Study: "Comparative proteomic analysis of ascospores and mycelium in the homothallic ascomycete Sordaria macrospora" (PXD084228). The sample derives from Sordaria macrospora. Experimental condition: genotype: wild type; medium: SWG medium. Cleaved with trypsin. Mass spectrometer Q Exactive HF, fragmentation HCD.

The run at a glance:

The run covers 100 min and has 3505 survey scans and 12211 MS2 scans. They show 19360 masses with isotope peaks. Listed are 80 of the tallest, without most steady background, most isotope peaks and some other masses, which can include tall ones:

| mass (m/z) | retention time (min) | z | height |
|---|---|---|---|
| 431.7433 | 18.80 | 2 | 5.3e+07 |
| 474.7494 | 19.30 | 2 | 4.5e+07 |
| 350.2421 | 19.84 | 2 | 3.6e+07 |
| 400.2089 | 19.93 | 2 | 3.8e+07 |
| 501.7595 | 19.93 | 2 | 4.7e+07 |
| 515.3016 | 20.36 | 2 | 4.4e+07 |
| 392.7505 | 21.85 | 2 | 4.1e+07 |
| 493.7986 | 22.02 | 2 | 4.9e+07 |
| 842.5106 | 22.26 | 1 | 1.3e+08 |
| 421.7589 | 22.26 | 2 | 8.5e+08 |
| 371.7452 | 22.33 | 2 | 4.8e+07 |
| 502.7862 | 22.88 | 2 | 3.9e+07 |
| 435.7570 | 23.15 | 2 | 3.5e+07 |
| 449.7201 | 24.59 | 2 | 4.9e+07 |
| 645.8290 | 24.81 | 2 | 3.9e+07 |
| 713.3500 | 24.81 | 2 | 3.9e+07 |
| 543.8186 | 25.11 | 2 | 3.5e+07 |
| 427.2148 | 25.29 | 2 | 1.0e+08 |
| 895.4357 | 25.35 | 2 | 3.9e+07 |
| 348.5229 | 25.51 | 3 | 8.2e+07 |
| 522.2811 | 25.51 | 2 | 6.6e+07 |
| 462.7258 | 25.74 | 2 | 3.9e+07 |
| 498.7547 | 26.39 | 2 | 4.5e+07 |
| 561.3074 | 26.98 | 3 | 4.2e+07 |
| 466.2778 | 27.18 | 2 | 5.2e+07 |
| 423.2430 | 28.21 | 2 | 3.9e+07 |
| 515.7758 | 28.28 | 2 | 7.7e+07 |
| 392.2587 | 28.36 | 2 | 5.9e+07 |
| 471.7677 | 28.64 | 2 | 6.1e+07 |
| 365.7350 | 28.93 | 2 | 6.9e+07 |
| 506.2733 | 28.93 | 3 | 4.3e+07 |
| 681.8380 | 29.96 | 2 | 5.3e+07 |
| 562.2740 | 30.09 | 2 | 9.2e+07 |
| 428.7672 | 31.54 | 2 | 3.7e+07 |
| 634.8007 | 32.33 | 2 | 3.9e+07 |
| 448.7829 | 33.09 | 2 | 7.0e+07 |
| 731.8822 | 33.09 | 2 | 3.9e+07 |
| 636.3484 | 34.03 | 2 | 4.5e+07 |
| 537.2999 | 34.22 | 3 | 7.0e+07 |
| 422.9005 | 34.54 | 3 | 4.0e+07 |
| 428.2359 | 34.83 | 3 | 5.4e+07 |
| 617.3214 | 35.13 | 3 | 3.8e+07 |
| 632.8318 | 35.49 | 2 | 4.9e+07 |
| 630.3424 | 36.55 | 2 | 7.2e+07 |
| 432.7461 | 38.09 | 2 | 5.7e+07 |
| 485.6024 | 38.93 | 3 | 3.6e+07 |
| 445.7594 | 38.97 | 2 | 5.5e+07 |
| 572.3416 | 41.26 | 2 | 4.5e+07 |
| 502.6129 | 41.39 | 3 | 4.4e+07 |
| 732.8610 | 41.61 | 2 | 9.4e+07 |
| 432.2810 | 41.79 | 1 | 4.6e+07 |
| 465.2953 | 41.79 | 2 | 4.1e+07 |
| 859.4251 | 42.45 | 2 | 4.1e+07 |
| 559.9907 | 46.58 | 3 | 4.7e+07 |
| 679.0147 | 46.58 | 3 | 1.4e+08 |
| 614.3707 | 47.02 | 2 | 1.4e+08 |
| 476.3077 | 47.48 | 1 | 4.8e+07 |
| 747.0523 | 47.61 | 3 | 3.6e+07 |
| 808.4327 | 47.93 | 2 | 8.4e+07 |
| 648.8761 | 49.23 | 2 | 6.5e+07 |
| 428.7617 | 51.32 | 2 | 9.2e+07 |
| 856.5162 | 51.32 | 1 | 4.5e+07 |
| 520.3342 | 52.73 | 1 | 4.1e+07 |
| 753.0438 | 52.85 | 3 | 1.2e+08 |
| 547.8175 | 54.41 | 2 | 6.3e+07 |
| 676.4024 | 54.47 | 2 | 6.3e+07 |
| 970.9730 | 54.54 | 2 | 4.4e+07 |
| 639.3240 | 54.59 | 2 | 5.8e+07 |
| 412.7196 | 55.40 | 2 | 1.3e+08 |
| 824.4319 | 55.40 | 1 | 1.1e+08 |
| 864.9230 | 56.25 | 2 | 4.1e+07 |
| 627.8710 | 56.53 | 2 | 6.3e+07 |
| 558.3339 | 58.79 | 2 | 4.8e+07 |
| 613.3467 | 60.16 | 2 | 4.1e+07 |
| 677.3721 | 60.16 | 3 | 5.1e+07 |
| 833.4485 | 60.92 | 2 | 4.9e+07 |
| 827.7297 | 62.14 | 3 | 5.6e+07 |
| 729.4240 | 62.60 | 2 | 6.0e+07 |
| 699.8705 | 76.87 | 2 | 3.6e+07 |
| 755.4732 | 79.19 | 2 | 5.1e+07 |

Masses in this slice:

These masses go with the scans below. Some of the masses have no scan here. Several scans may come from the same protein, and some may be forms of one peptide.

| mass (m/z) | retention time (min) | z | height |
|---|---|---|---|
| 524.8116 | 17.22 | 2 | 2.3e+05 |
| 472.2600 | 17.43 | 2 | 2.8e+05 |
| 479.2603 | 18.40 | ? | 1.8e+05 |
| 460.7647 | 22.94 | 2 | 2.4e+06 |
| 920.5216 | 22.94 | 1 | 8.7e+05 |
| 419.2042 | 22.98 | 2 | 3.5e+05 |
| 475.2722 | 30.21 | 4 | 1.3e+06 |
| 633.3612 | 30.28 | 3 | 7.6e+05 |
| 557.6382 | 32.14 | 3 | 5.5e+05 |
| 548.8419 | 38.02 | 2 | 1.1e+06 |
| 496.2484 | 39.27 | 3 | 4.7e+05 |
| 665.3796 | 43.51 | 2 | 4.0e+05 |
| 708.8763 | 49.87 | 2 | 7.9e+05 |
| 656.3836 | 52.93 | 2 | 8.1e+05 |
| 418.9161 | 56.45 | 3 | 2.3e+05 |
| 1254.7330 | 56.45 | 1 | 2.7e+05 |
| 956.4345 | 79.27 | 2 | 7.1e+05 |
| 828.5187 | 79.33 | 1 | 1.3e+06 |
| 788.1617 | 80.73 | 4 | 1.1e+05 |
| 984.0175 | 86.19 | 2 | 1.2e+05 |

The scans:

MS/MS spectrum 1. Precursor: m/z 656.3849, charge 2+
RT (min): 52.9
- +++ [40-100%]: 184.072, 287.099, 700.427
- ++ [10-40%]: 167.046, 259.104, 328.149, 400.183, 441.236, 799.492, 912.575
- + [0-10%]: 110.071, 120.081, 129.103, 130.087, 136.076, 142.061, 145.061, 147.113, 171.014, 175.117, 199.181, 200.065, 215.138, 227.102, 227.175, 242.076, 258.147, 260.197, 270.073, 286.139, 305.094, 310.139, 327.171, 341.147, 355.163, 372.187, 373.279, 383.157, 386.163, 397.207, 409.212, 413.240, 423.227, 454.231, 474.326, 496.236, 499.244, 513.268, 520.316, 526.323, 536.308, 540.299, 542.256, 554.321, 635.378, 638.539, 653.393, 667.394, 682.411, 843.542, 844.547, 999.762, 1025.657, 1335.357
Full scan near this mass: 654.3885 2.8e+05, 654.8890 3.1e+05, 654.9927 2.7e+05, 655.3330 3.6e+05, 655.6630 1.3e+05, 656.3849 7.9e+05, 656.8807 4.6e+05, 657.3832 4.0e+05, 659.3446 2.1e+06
Peak identities: y1 +K = 147.113, y2 +L = 260.197, y3 +L = 373.279, y4 +T = 474.326, y6 +PE = 700.427, y7 +V = 799.492, y8 +L = 912.575, y9 +I = 1025.657, b2 +ND(cam) = 287.099, b3 +I = 400.183, b4 +L = 513.268, y1-H2O = 129.103, y1-NH3 = 130.087, y6-H2O = 682.411, b2-NH3 = 270.073, b3-NH3 = 383.157, b4-NH3 = 496.236, a2 = 259.104, a3 = 372.187, int IL-CO = 199.181, int TL = 215.138, int PE = 227.102, int IL = 227.175, int D(cam)I-CO = 258.147, int D(cam)I = 286.139, int PET-H2O = 310.139, int PET = 328.149, int PETL = 441.236, int PETLL = 554.321
Candidate: ND(cam)ILVPETLLK
P(correct): 60%
Also possible: (cam)-NDILVPETLLK [15%]; anything else [25%]
Too few site-determining ions to place the modification firmly.
Source protein: 60S ribosomal protein L7 (SMACR_02108, A0A8S8ZG88), if the peptide is right

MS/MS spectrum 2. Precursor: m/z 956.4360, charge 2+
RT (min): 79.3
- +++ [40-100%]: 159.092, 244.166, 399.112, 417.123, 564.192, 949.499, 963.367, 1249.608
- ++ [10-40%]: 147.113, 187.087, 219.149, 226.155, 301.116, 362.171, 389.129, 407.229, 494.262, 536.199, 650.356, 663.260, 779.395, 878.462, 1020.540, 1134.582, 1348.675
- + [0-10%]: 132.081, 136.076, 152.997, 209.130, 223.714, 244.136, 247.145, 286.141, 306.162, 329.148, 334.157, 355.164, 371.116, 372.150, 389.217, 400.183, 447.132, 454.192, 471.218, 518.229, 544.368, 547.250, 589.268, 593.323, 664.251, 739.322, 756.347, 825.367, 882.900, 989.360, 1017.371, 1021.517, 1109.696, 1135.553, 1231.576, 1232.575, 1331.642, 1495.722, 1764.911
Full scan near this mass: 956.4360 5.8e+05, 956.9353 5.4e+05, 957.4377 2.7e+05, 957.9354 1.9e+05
Peak identities: y1 +K = 147.113, y2 +P = 244.166, y3 +Y = 407.229, y4 +S = 494.262, y6 +GV = 650.356, y7 +E = 779.395, y8 +V = 878.462, y9 +A = 949.499, y10 +A = 1020.540, y11 +N = 1134.582, y12 +D = 1249.608, y13 +V = 1348.675, b3 +C(pyrocam)SW = 417.123, b4 +F = 564.192, b5 +V = 663.260, b8 +DNA = 963.367, y2-H2O = 226.155, y3-H2O = 389.217, y12-NH3 = 1232.575, y13-NH3 = 1331.642, b3-H2O = 399.112, b9-NH3 = 1017.371, a3 = 389.129, a4 = 536.199, int FV-CO = 219.149, int FV = 247.145, int VEG = 286.141, int DNA = 301.116, int WF-CO = 306.162, int VDN = 329.148, int WF = 334.157, int FVD = 362.171, int DNAA = 372.150, int VDNA = 400.183, Imm-Y = 136.076, Imm-W = 159.092
Candidate: C(pyrocam)SWFVDNAAVEGVSYPK
P(correct): 70%
Also possible: anything else [30%]
Source protein: 6-phosphogluconolactonase (SMACR_00174, A0A8S8ZIU3), if the peptide is right

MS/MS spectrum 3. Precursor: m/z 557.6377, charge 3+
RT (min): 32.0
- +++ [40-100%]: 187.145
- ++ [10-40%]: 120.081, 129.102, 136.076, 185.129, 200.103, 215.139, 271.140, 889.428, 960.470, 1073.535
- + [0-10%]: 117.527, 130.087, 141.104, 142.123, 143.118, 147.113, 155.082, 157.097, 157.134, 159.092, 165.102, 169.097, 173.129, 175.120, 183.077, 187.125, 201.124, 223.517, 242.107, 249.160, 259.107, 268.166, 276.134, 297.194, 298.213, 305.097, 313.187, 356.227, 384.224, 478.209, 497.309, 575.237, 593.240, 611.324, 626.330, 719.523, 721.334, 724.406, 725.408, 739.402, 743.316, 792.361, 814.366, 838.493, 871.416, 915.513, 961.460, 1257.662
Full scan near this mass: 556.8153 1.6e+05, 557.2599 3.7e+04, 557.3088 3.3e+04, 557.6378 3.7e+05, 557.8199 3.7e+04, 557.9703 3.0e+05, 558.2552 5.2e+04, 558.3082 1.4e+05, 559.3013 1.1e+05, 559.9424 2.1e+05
Peak identities: y1 +K = 147.113, y4 +ESD = 478.209, y5 +D = 593.240, y6 +K = 721.334, y7 +A = 792.361, y8 +P = 889.428, y9 +A = 960.470, y10 +L = 1073.535, y12 +AL = 1257.662, b2 +TL = 215.139, y1-H2O = 129.102, y1-NH3 = 130.087, y5-H2O = 575.237, y8-H2O = 871.416, b3-H2O = 268.166, a2 = 187.145, int AP-CO = 141.104, int LA-CO = 157.134, int AP = 169.097, int LA = 185.129, int AQ = 200.103, int AQA = 271.140, int PAK = 297.194, int ALL = 298.213, int LAQ = 313.187, int LAQA = 384.224
Candidate: TLAQALLAPAKDESDK
P(correct): 99%
Source protein: 6-phosphogluconolactonase (SMACR_00174, A0A8S8ZIU3)

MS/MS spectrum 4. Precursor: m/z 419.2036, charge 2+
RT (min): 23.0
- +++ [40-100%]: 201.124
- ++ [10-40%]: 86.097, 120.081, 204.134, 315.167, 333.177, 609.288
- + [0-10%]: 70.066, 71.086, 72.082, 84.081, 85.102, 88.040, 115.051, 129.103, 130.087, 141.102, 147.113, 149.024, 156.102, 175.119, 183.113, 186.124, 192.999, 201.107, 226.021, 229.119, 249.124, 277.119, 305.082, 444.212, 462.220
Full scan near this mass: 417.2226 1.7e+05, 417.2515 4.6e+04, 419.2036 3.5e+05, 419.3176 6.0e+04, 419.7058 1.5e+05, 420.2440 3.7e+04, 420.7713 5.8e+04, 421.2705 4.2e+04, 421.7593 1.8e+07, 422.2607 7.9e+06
Peak identities: y1 +K = 147.113, y2 +G = 204.134, y3 +E = 333.177, y4 +E = 462.220, y5 +F = 609.288, b2 +DI = 229.119, y1-H2O = 129.103, y1-NH3 = 130.087, y2-H2O = 186.124, y3-H2O = 315.167, y4-H2O = 444.212, a1 = 88.040, a2 = 201.124, int FE-CO = 249.124, int FE = 277.119, Imm-K-NH3 = 84.081, Imm-L/I = 86.097, Imm-F = 120.081
Candidate: DIFEEGK
P(correct): 99%
Source protein: 6-phosphogluconolactonase (SMACR_00174, A0A8S8ZIU3)

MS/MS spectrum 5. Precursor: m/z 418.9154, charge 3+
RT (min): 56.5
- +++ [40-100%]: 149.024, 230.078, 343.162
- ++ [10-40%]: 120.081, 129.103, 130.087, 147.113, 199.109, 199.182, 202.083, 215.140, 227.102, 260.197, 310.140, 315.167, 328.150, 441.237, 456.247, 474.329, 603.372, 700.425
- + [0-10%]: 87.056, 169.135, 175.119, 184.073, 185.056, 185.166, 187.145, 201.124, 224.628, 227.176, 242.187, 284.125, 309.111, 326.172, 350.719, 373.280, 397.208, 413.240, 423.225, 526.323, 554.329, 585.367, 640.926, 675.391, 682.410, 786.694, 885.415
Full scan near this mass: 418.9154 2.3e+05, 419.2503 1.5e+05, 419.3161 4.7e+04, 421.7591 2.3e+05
Peak identities: y1 +K = 147.113, y2 +L = 260.197, y3 +L = 373.280, y3++ = 187.145, y4 +T = 474.329, y5 +E = 603.372, y6 +P = 700.425, y6++ = 350.719, b2 +ND = 230.078, b3 +I = 343.162, b4 +L = 456.247, y1-H2O = 129.103, y1-NH3 = 130.087, y2-H2O = 242.187, y5-H2O = 585.367, y6-H2O = 682.410, a1 = 87.056, a2 = 202.083, a3 = 315.167, prec-NH3+++ = 413.240, int PE-CO = 199.109, int IL-CO = 199.182, int TL = 215.140, int PE = 227.102, int IL = 227.176, int PET-H2O = 310.140, int VPE = 326.172, int PET = 328.150, int PETL = 441.237
Candidate: NDILVPETLLK
P(correct): 99%
Source protein: 60S ribosomal protein L7 (SMACR_02108, A0A8S8ZG88)

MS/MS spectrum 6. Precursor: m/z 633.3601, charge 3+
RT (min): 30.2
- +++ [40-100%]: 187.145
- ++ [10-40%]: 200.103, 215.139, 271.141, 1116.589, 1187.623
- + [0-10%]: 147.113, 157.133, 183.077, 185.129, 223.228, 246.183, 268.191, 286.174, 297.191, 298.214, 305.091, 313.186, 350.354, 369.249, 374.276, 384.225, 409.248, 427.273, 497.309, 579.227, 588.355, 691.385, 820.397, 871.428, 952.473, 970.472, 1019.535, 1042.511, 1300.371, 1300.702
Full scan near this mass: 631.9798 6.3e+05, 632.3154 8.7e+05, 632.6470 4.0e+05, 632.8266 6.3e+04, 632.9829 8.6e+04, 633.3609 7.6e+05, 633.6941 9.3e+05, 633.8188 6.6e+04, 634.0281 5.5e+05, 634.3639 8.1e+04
Compared with scan 3, the neutral mass is about 227.17 Da heavier. Recurring here: scan 3's b2 and y1. Shifted by that mass: scan 3's y5 to 820.397 (y7 here), y7 to 1019.535 (y9 here), y8 to 1116.589 (y10 here), y9 to 1187.623 (y11 here), y10 to 1300.702 (y12 here).
Peak identities: y1 +K = 147.113, y2 +V = 246.183, y3 +K = 374.276, y7 = 820.397, y9 +AK = 1019.535, y10 +P = 1116.589, y11 +A = 1187.623, y12 +L = 1300.702, b2 +TL = 215.139, b3 +A = 286.174, a2 = 187.145, int LA-CO = 157.133, int LA = 185.129, int AQ = 200.103, int AQA = 271.141, int PAK = 297.191, int ALL = 298.214, int LAQ = 313.186, int ALLA = 369.249, int LAQA = 384.225
Candidate: TLAQALLAPAKDESDKVK
P(correct): 99%
Source protein: 6-phosphogluconolactonase (SMACR_00174, A0A8S8ZIU3)

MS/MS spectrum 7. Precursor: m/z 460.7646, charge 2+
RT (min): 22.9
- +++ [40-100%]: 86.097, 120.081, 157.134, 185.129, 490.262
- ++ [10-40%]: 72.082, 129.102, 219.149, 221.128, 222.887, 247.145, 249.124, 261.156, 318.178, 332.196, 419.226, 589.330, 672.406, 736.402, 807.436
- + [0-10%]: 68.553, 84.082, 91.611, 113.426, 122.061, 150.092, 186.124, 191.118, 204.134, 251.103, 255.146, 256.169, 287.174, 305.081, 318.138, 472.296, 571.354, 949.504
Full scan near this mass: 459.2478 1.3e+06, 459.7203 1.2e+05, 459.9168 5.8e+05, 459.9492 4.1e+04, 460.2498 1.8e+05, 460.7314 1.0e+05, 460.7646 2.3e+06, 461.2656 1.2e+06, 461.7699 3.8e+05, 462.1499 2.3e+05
Peak identities: y2 +GK = 204.134, y3 +G = 261.156, y4 +G = 318.178, y5 +T = 419.226, y6 +A = 490.262, y7 +V = 589.330, y8 +F = 736.402, y9 +A = 807.436, b2 +LA = 185.129, b3 +F = 332.196, y1-H2O = 129.102, y2-H2O = 186.124, a2 = 157.134, int FV-CO = 219.149, int FV = 247.145, Imm-V = 72.082, Imm-K-NH3 = 84.082, Imm-L/I = 86.097, Imm-F = 120.081
Candidate: LAFVATGGGK
P(correct): 99%
Source protein: 6-phosphogluconolactonase (SMACR_00174, A0A8S8ZIU3)

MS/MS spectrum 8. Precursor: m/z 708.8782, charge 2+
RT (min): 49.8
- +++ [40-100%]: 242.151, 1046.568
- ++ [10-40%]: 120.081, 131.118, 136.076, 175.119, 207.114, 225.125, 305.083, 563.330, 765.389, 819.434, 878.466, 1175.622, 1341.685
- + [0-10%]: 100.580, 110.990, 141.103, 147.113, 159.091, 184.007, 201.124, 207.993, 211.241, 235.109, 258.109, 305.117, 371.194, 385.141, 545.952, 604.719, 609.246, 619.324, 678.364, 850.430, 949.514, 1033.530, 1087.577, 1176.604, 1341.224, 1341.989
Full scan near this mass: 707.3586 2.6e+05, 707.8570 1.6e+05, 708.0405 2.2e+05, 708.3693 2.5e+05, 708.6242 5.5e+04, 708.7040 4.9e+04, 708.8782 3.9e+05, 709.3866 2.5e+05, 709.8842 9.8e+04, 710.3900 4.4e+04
Peak identities: y1 +R = 175.119, y4 +FQI = 563.330, y5 +D = 678.364, y6 +S = 765.389, y7 +L = 878.466, y8 +A = 949.514, y9 +P = 1046.568, y10 +E = 1175.622, b2 +IQ = 242.151, b3 +E = 371.194, b2-NH3 = 225.125, int LS = 201.124, int QE = 258.109, Imm-F = 120.081
Candidate: IQEPALSDFQIR
P(correct): 99%
Source protein: Pre-mRNA-splicing factor ISY1 (SMACR_01343, A0A8S8ZYF9)

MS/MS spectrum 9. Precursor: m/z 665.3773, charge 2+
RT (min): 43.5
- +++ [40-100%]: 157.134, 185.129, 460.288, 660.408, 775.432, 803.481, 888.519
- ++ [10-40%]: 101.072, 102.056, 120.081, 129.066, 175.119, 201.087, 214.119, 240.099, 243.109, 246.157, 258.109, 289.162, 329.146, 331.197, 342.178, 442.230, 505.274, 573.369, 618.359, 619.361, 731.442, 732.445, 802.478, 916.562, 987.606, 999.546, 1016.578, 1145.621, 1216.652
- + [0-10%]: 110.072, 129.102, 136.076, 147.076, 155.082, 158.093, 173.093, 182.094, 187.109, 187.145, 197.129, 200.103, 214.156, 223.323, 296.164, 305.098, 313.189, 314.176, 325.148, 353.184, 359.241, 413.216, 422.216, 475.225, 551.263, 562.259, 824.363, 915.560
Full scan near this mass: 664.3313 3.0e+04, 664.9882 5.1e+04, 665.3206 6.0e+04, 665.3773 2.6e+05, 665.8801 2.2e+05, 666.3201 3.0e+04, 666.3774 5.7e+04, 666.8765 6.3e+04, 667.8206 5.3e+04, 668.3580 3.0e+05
Peak identities: y1 +R = 175.119, y2 +A = 246.157, y3 +L = 359.241, y4 +T = 460.288, y5 +I = 573.369, y6 +S = 660.408, y7 +D = 775.432, y8 +L = 888.519, y9 +Q = 1016.578, y10 +E = 1145.621, y11 +A = 1216.652, b2 +LA = 185.129, b3 +E = 314.176, b4 +Q = 442.230, y1-NH3 = 158.093, y9-NH3 = 999.546, b3-H2O = 296.164, a2 = 157.134, int AE-CO = 173.093, int AE = 201.087, int EQ-H2O = 240.099, int EQ = 258.109, int AEQ = 329.146, Imm-Q = 101.072, Imm-E = 102.056
Candidate: LAEQLDSITLAR
P(correct): 99%
Source protein: Uncharacterized protein (SMACR_04104, A0A8S8ZM14)
Likely co-fragmented peptide: VNQAIALLTTGAR/2 at m/z 664.39, with b2 = 214.119, b3 = 342.178, b4 = 413.216, y5 = 505.274, y6 = 618.359, y7 = 731.442, y8 = 802.478, y9 = 915.560

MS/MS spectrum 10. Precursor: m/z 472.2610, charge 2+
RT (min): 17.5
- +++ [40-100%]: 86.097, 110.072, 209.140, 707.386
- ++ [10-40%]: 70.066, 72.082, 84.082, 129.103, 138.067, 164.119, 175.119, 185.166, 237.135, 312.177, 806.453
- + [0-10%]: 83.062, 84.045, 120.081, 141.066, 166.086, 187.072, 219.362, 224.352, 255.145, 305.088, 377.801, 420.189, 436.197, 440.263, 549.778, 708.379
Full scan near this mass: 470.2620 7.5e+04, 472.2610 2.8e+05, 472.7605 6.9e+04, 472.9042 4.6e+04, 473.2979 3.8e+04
Peak identities: y1 +R = 175.119, y6 = 707.386, y7 +V = 806.453, b2 +HV = 237.135, a2 = 209.140, int SANF = 420.189, Imm-V = 72.082, Imm-L/I = 86.097, Imm-H = 110.072, Imm-F = 120.081
Candidate: HVSANFIR
P(correct): 90%
Source protein: RFA2 protein (SMACR_04802, A0A8S9A6W6)

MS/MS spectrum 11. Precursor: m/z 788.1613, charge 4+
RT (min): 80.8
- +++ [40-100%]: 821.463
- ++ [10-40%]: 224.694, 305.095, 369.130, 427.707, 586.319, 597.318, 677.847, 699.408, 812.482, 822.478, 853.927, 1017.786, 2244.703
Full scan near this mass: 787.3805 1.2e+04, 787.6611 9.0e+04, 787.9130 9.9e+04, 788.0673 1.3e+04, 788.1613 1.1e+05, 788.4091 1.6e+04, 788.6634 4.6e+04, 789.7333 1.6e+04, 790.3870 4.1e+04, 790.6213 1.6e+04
Peak identities: y7 = 821.463, b5 = 586.319, b6 +L = 699.408, b7 +L = 812.482
Candidate: LPIFDLLLLGC(cam)GPDGHTC(cam)SLFPGHELLR as its M+2 isotope
P(correct): 60%
Also possible: anything else [40%]
Source protein: 6-phosphogluconolactonase (SMACR_00174, A0A8S8ZIU3), if the peptide is right

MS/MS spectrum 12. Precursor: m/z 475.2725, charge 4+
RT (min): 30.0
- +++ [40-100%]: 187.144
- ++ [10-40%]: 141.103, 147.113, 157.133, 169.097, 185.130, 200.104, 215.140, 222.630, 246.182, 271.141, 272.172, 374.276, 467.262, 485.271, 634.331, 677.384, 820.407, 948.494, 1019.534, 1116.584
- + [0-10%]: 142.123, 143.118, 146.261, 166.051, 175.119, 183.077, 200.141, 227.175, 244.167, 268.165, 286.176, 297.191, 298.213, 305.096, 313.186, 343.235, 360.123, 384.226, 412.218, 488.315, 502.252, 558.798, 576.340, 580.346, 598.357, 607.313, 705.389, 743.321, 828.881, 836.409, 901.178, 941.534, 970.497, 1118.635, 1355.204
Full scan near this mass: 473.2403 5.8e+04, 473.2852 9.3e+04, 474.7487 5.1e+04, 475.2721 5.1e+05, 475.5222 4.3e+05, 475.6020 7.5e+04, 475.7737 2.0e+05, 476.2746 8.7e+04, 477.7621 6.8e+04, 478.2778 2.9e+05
The same neutral mass as scan 6, in a different charge state and at about the same time. Shared peaks include scan 6's b2, b3, y1, y2, y3, y7, y9 and y10.
Peak identities: y1 +K = 147.113, y2 +V = 246.182, y3 +K = 374.276, y5 +SD = 576.340, y6 +E = 705.389, y7 +D = 820.407, y8 +K = 948.494, y9 +A = 1019.534, y10 +P = 1116.584, y10++ = 558.798, b2 +TL = 215.140, b3 +A = 286.176, b5 +QA = 485.271, b6 +L = 598.357, b3-H2O = 268.165, b5-H2O = 467.262, b6-H2O = 580.346, a2 = 187.144, int AP-CO = 141.103, int LA-CO = 157.133, int AP = 169.097, int LA = 185.130, int AQ = 200.104, int AK = 200.141, int LL = 227.175, int AQA = 271.141, int PAK = 297.191, int ALL = 298.213, int LAQ = 313.186, int LAQA = 384.226, int PAKD = 412.218
Candidate: TLAQALLAPAKDESDKVK
P(correct): 99%
Source protein: 6-phosphogluconolactonase (SMACR_00174, A0A8S8ZIU3)

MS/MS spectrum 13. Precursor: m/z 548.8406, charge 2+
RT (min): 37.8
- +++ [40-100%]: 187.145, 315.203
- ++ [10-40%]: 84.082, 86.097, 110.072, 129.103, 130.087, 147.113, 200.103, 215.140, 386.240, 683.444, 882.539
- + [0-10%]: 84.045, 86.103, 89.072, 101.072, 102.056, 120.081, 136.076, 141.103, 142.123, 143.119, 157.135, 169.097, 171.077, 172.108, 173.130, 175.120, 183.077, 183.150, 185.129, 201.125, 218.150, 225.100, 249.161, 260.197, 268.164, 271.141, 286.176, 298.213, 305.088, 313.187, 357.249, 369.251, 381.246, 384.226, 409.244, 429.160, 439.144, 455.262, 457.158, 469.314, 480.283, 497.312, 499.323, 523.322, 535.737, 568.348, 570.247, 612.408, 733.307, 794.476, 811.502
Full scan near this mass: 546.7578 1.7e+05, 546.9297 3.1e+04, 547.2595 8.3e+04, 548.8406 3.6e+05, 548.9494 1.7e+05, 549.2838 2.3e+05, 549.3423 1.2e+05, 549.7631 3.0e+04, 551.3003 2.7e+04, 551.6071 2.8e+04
Relative to scan 3, this peptide measures about 574.22 Da lighter. Shared peaks include that scan's b2 and y1. Shifted by that mass: that scan's y8 to 315.203 (y3 here), y9 to 386.240 (y4 here), y12 to 683.444 (y7 here).
Peak identities: y1 +K = 147.113, y2 +A = 218.150, y3 +P = 315.203, y4 +A = 386.240, y5 +L = 499.323, y6 +L = 612.408, y7 +A = 683.444, y8 +Q = 811.502, y9 +A = 882.539, b2 +TL = 215.140, b3 +A = 286.176, y1-H2O = 129.103, y1-NH3 = 130.087, y2-NH3 = 201.125, y8-NH3 = 794.476, b3-H2O = 268.164, a2 = 187.145, int AP-CO = 141.103, int LA-CO = 157.135, int AP = 169.097, int AQ-CO = 172.108, int LA = 185.129, int AQ = 200.103, int AQA = 271.141, int ALL = 298.213, int LAQ = 313.187, int ALLA = 369.251, int LAQA = 384.226, Imm-Q-NH3 = 84.045, Imm-K-NH3 = 84.082, Imm-L/I = 86.097, Imm-Q = 101.072
Candidate: TLAQALLAPAK
P(correct): 99%
Source protein: 6-phosphogluconolactonase (SMACR_00174, A0A8S8ZIU3)

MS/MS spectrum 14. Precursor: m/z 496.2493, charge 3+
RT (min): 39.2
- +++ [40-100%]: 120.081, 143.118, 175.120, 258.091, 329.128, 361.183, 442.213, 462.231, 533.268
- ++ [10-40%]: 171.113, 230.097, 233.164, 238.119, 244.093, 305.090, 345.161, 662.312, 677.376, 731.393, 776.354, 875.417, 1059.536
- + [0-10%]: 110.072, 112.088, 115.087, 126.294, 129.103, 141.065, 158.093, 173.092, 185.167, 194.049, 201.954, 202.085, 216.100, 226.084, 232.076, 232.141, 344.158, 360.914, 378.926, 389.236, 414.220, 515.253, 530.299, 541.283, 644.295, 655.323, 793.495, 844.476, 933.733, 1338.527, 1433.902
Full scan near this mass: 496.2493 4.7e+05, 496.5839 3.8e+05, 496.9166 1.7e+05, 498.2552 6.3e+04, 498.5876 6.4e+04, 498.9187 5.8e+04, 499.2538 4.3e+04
Peak identities: y1 +R = 175.120, y3 +GE = 361.183, y4 +T = 462.231, y5 +A = 533.268, y6 +E = 662.312, y7 +N = 776.354, y8 +V = 875.417, y10 +AL = 1059.536, b2 +GL = 171.113, y1-NH3 = 158.093, y3-NH3 = 344.158, y5-H2O = 515.253, y6-H2O = 644.295, a2 = 143.118, int AT = 173.092, int NE-CO = 216.100, int NE-H2O = 226.084, int PC(cam)-CO = 230.097, int C(cam)A = 232.076, int NE = 244.093, int PC(cam) = 258.091, int PC(cam)A = 329.128, int C(cam)AL = 345.161, int LPC(cam)A = 442.213, int PC(cam)ALV = 541.283, int PC(cam)ALVN = 655.323, Imm-R-NH3 = 112.088
Candidate: GLPC(cam)ALVNEATGER
P(correct): 99%
Source protein: 6-phosphogluconolactonase (SMACR_00174, A0A8S8ZIU3)

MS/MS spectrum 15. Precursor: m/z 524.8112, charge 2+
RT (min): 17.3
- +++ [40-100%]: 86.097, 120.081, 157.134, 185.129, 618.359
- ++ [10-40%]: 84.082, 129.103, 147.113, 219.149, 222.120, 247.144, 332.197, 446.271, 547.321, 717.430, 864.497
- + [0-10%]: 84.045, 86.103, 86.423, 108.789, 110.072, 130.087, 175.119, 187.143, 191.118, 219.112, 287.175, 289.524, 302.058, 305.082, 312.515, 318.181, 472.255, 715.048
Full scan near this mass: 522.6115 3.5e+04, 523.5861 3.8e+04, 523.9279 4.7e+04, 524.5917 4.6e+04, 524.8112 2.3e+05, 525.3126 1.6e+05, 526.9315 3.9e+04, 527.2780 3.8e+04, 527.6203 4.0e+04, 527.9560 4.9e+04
Against scan 7, this peptide measures about 128.09 Da heavier. Shared peaks include scan 7's b2 and b3. Shifted by that mass: scan 7's y4 to 446.271 (y5 here), y5 to 547.321 (y6 here), y6 to 618.359 (y7 here), y7 to 717.430 (y8 here), y8 to 864.497 (y9 here).
Peak identities: y1 +K = 147.113, y5 = 446.271, y6 +T = 547.321, y7 +A = 618.359, y8 +V = 717.430, y9 +F = 864.497, b2 +LA = 185.129, b3 +F = 332.197, y1-H2O = 129.103, y1-NH3 = 130.087, a2 = 157.134, int AF-CO = 191.118, int AF = 219.112, int FV-CO = 219.149, int FV = 247.144, int AFV = 318.181, Imm-K-NH3 = 84.082, Imm-L/I = 86.097, Imm-F = 120.081
Candidate: LAFVATGGGKK
P(correct): 99%
Source protein: 6-phosphogluconolactonase (SMACR_00174, A0A8S8ZIU3)

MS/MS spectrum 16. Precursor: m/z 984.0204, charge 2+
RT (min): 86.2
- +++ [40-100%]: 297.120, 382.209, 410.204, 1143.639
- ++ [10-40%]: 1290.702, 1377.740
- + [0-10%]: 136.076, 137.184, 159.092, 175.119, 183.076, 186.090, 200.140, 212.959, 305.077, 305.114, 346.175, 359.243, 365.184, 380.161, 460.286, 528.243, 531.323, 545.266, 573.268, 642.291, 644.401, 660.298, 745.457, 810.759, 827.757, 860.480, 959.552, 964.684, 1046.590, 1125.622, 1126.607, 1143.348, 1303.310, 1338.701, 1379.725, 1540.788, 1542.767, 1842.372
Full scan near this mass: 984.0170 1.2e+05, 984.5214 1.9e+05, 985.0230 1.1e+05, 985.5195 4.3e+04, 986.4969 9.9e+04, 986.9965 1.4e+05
Peak identities: y1 +R = 175.119, y3 +AL = 359.243, y4 +T = 460.286, y5 +A = 531.323, y6 +L = 644.401, y7 +T = 745.457, y8 +D = 860.480, y9 +V = 959.552, y10 +S = 1046.590, y11 +P = 1143.639, y12 +F = 1290.702, y13 +S = 1377.740, y14 +Y = 1540.788, y11-H2O = 1125.622, y11-NH3 = 1126.607, b2-NH3 = 183.076, b3-NH3 = 297.120, b4-NH3 = 410.204, b5-NH3 = 573.268, b6-NH3 = 660.298, Imm-Y = 136.076
Candidate: QANLYSFPSVDTLATALR
P(correct): 99%
Source protein: 6-phosphogluconolactonase (SMACR_00174, A0A8S8ZIU3)

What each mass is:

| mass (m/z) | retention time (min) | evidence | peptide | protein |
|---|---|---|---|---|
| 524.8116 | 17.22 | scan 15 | LAFVATGGGKK | 6-phosphogluconolactonase (A0A8S8ZIU3) |
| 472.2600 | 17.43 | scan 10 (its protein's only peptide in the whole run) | HVSANFIR | RFA2 protein (A0A8S9A6W6) (rests on one peptide) |
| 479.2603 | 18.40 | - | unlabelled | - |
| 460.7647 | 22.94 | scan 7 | LAFVATGGGK | 6-phosphogluconolactonase (A0A8S8ZIU3) |
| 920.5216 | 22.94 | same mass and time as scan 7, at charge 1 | LAFVATGGGK | 6-phosphogluconolactonase (A0A8S8ZIU3) |
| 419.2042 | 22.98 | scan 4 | DIFEEGK | 6-phosphogluconolactonase (A0A8S8ZIU3) |
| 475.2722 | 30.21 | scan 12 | TLAQALLAPAKDESDKVK | 6-phosphogluconolactonase (A0A8S8ZIU3) |
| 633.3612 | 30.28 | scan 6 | TLAQALLAPAKDESDKVK | 6-phosphogluconolactonase (A0A8S8ZIU3) |
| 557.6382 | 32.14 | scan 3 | TLAQALLAPAKDESDK | 6-phosphogluconolactonase (A0A8S8ZIU3) |
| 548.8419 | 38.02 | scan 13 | TLAQALLAPAK | 6-phosphogluconolactonase (A0A8S8ZIU3) |
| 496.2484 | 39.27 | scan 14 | GLPC(cam)ALVNEATGER | 6-phosphogluconolactonase (A0A8S8ZIU3) |
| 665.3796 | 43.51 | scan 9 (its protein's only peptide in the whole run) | LAEQLDSITLAR | Uncharacterized protein (A0A8S8ZM14) (rests on one peptide) |
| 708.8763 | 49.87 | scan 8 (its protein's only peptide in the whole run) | IQEPALSDFQIR | Pre-mRNA-splicing factor ISY1 (A0A8S8ZYF9) (rests on one peptide) |
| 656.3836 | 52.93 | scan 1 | ND(cam)ILVPETLLK (uncertain) | 60S ribosomal protein L7 (A0A8S8ZG88), if the peptide is right |
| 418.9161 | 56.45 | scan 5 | NDILVPETLLK | 60S ribosomal protein L7 (A0A8S8ZG88) |
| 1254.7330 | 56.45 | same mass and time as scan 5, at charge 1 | NDILVPETLLK | 60S ribosomal protein L7 (A0A8S8ZG88) |
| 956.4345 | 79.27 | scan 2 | C(pyrocam)SWFVDNAAVEGVSYPK (uncertain) | 6-phosphogluconolactonase (A0A8S8ZIU3), if the peptide is right |
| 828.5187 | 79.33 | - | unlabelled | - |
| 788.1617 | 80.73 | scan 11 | LPIFDLLLLGC(cam)GPDGHTC(cam)SLFPGHELLR as its M+2 isotope (uncertain) | 6-phosphogluconolactonase (A0A8S8ZIU3), if the peptide is right |
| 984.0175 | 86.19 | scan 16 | QANLYSFPSVDTLATALR | 6-phosphogluconolactonase (A0A8S8ZIU3) |

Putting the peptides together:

- Scans 3, 4, 6, 7, 12, 13, 14, 15 and 16: 8 peptides of 6-phosphogluconolactonase (SMACR_00174, A0A8S8ZIU3). These scans cover residues 4-21, 50-67, 204-214 and 219-239 of its 261 residues. Scans 2 and 11 may belong here too.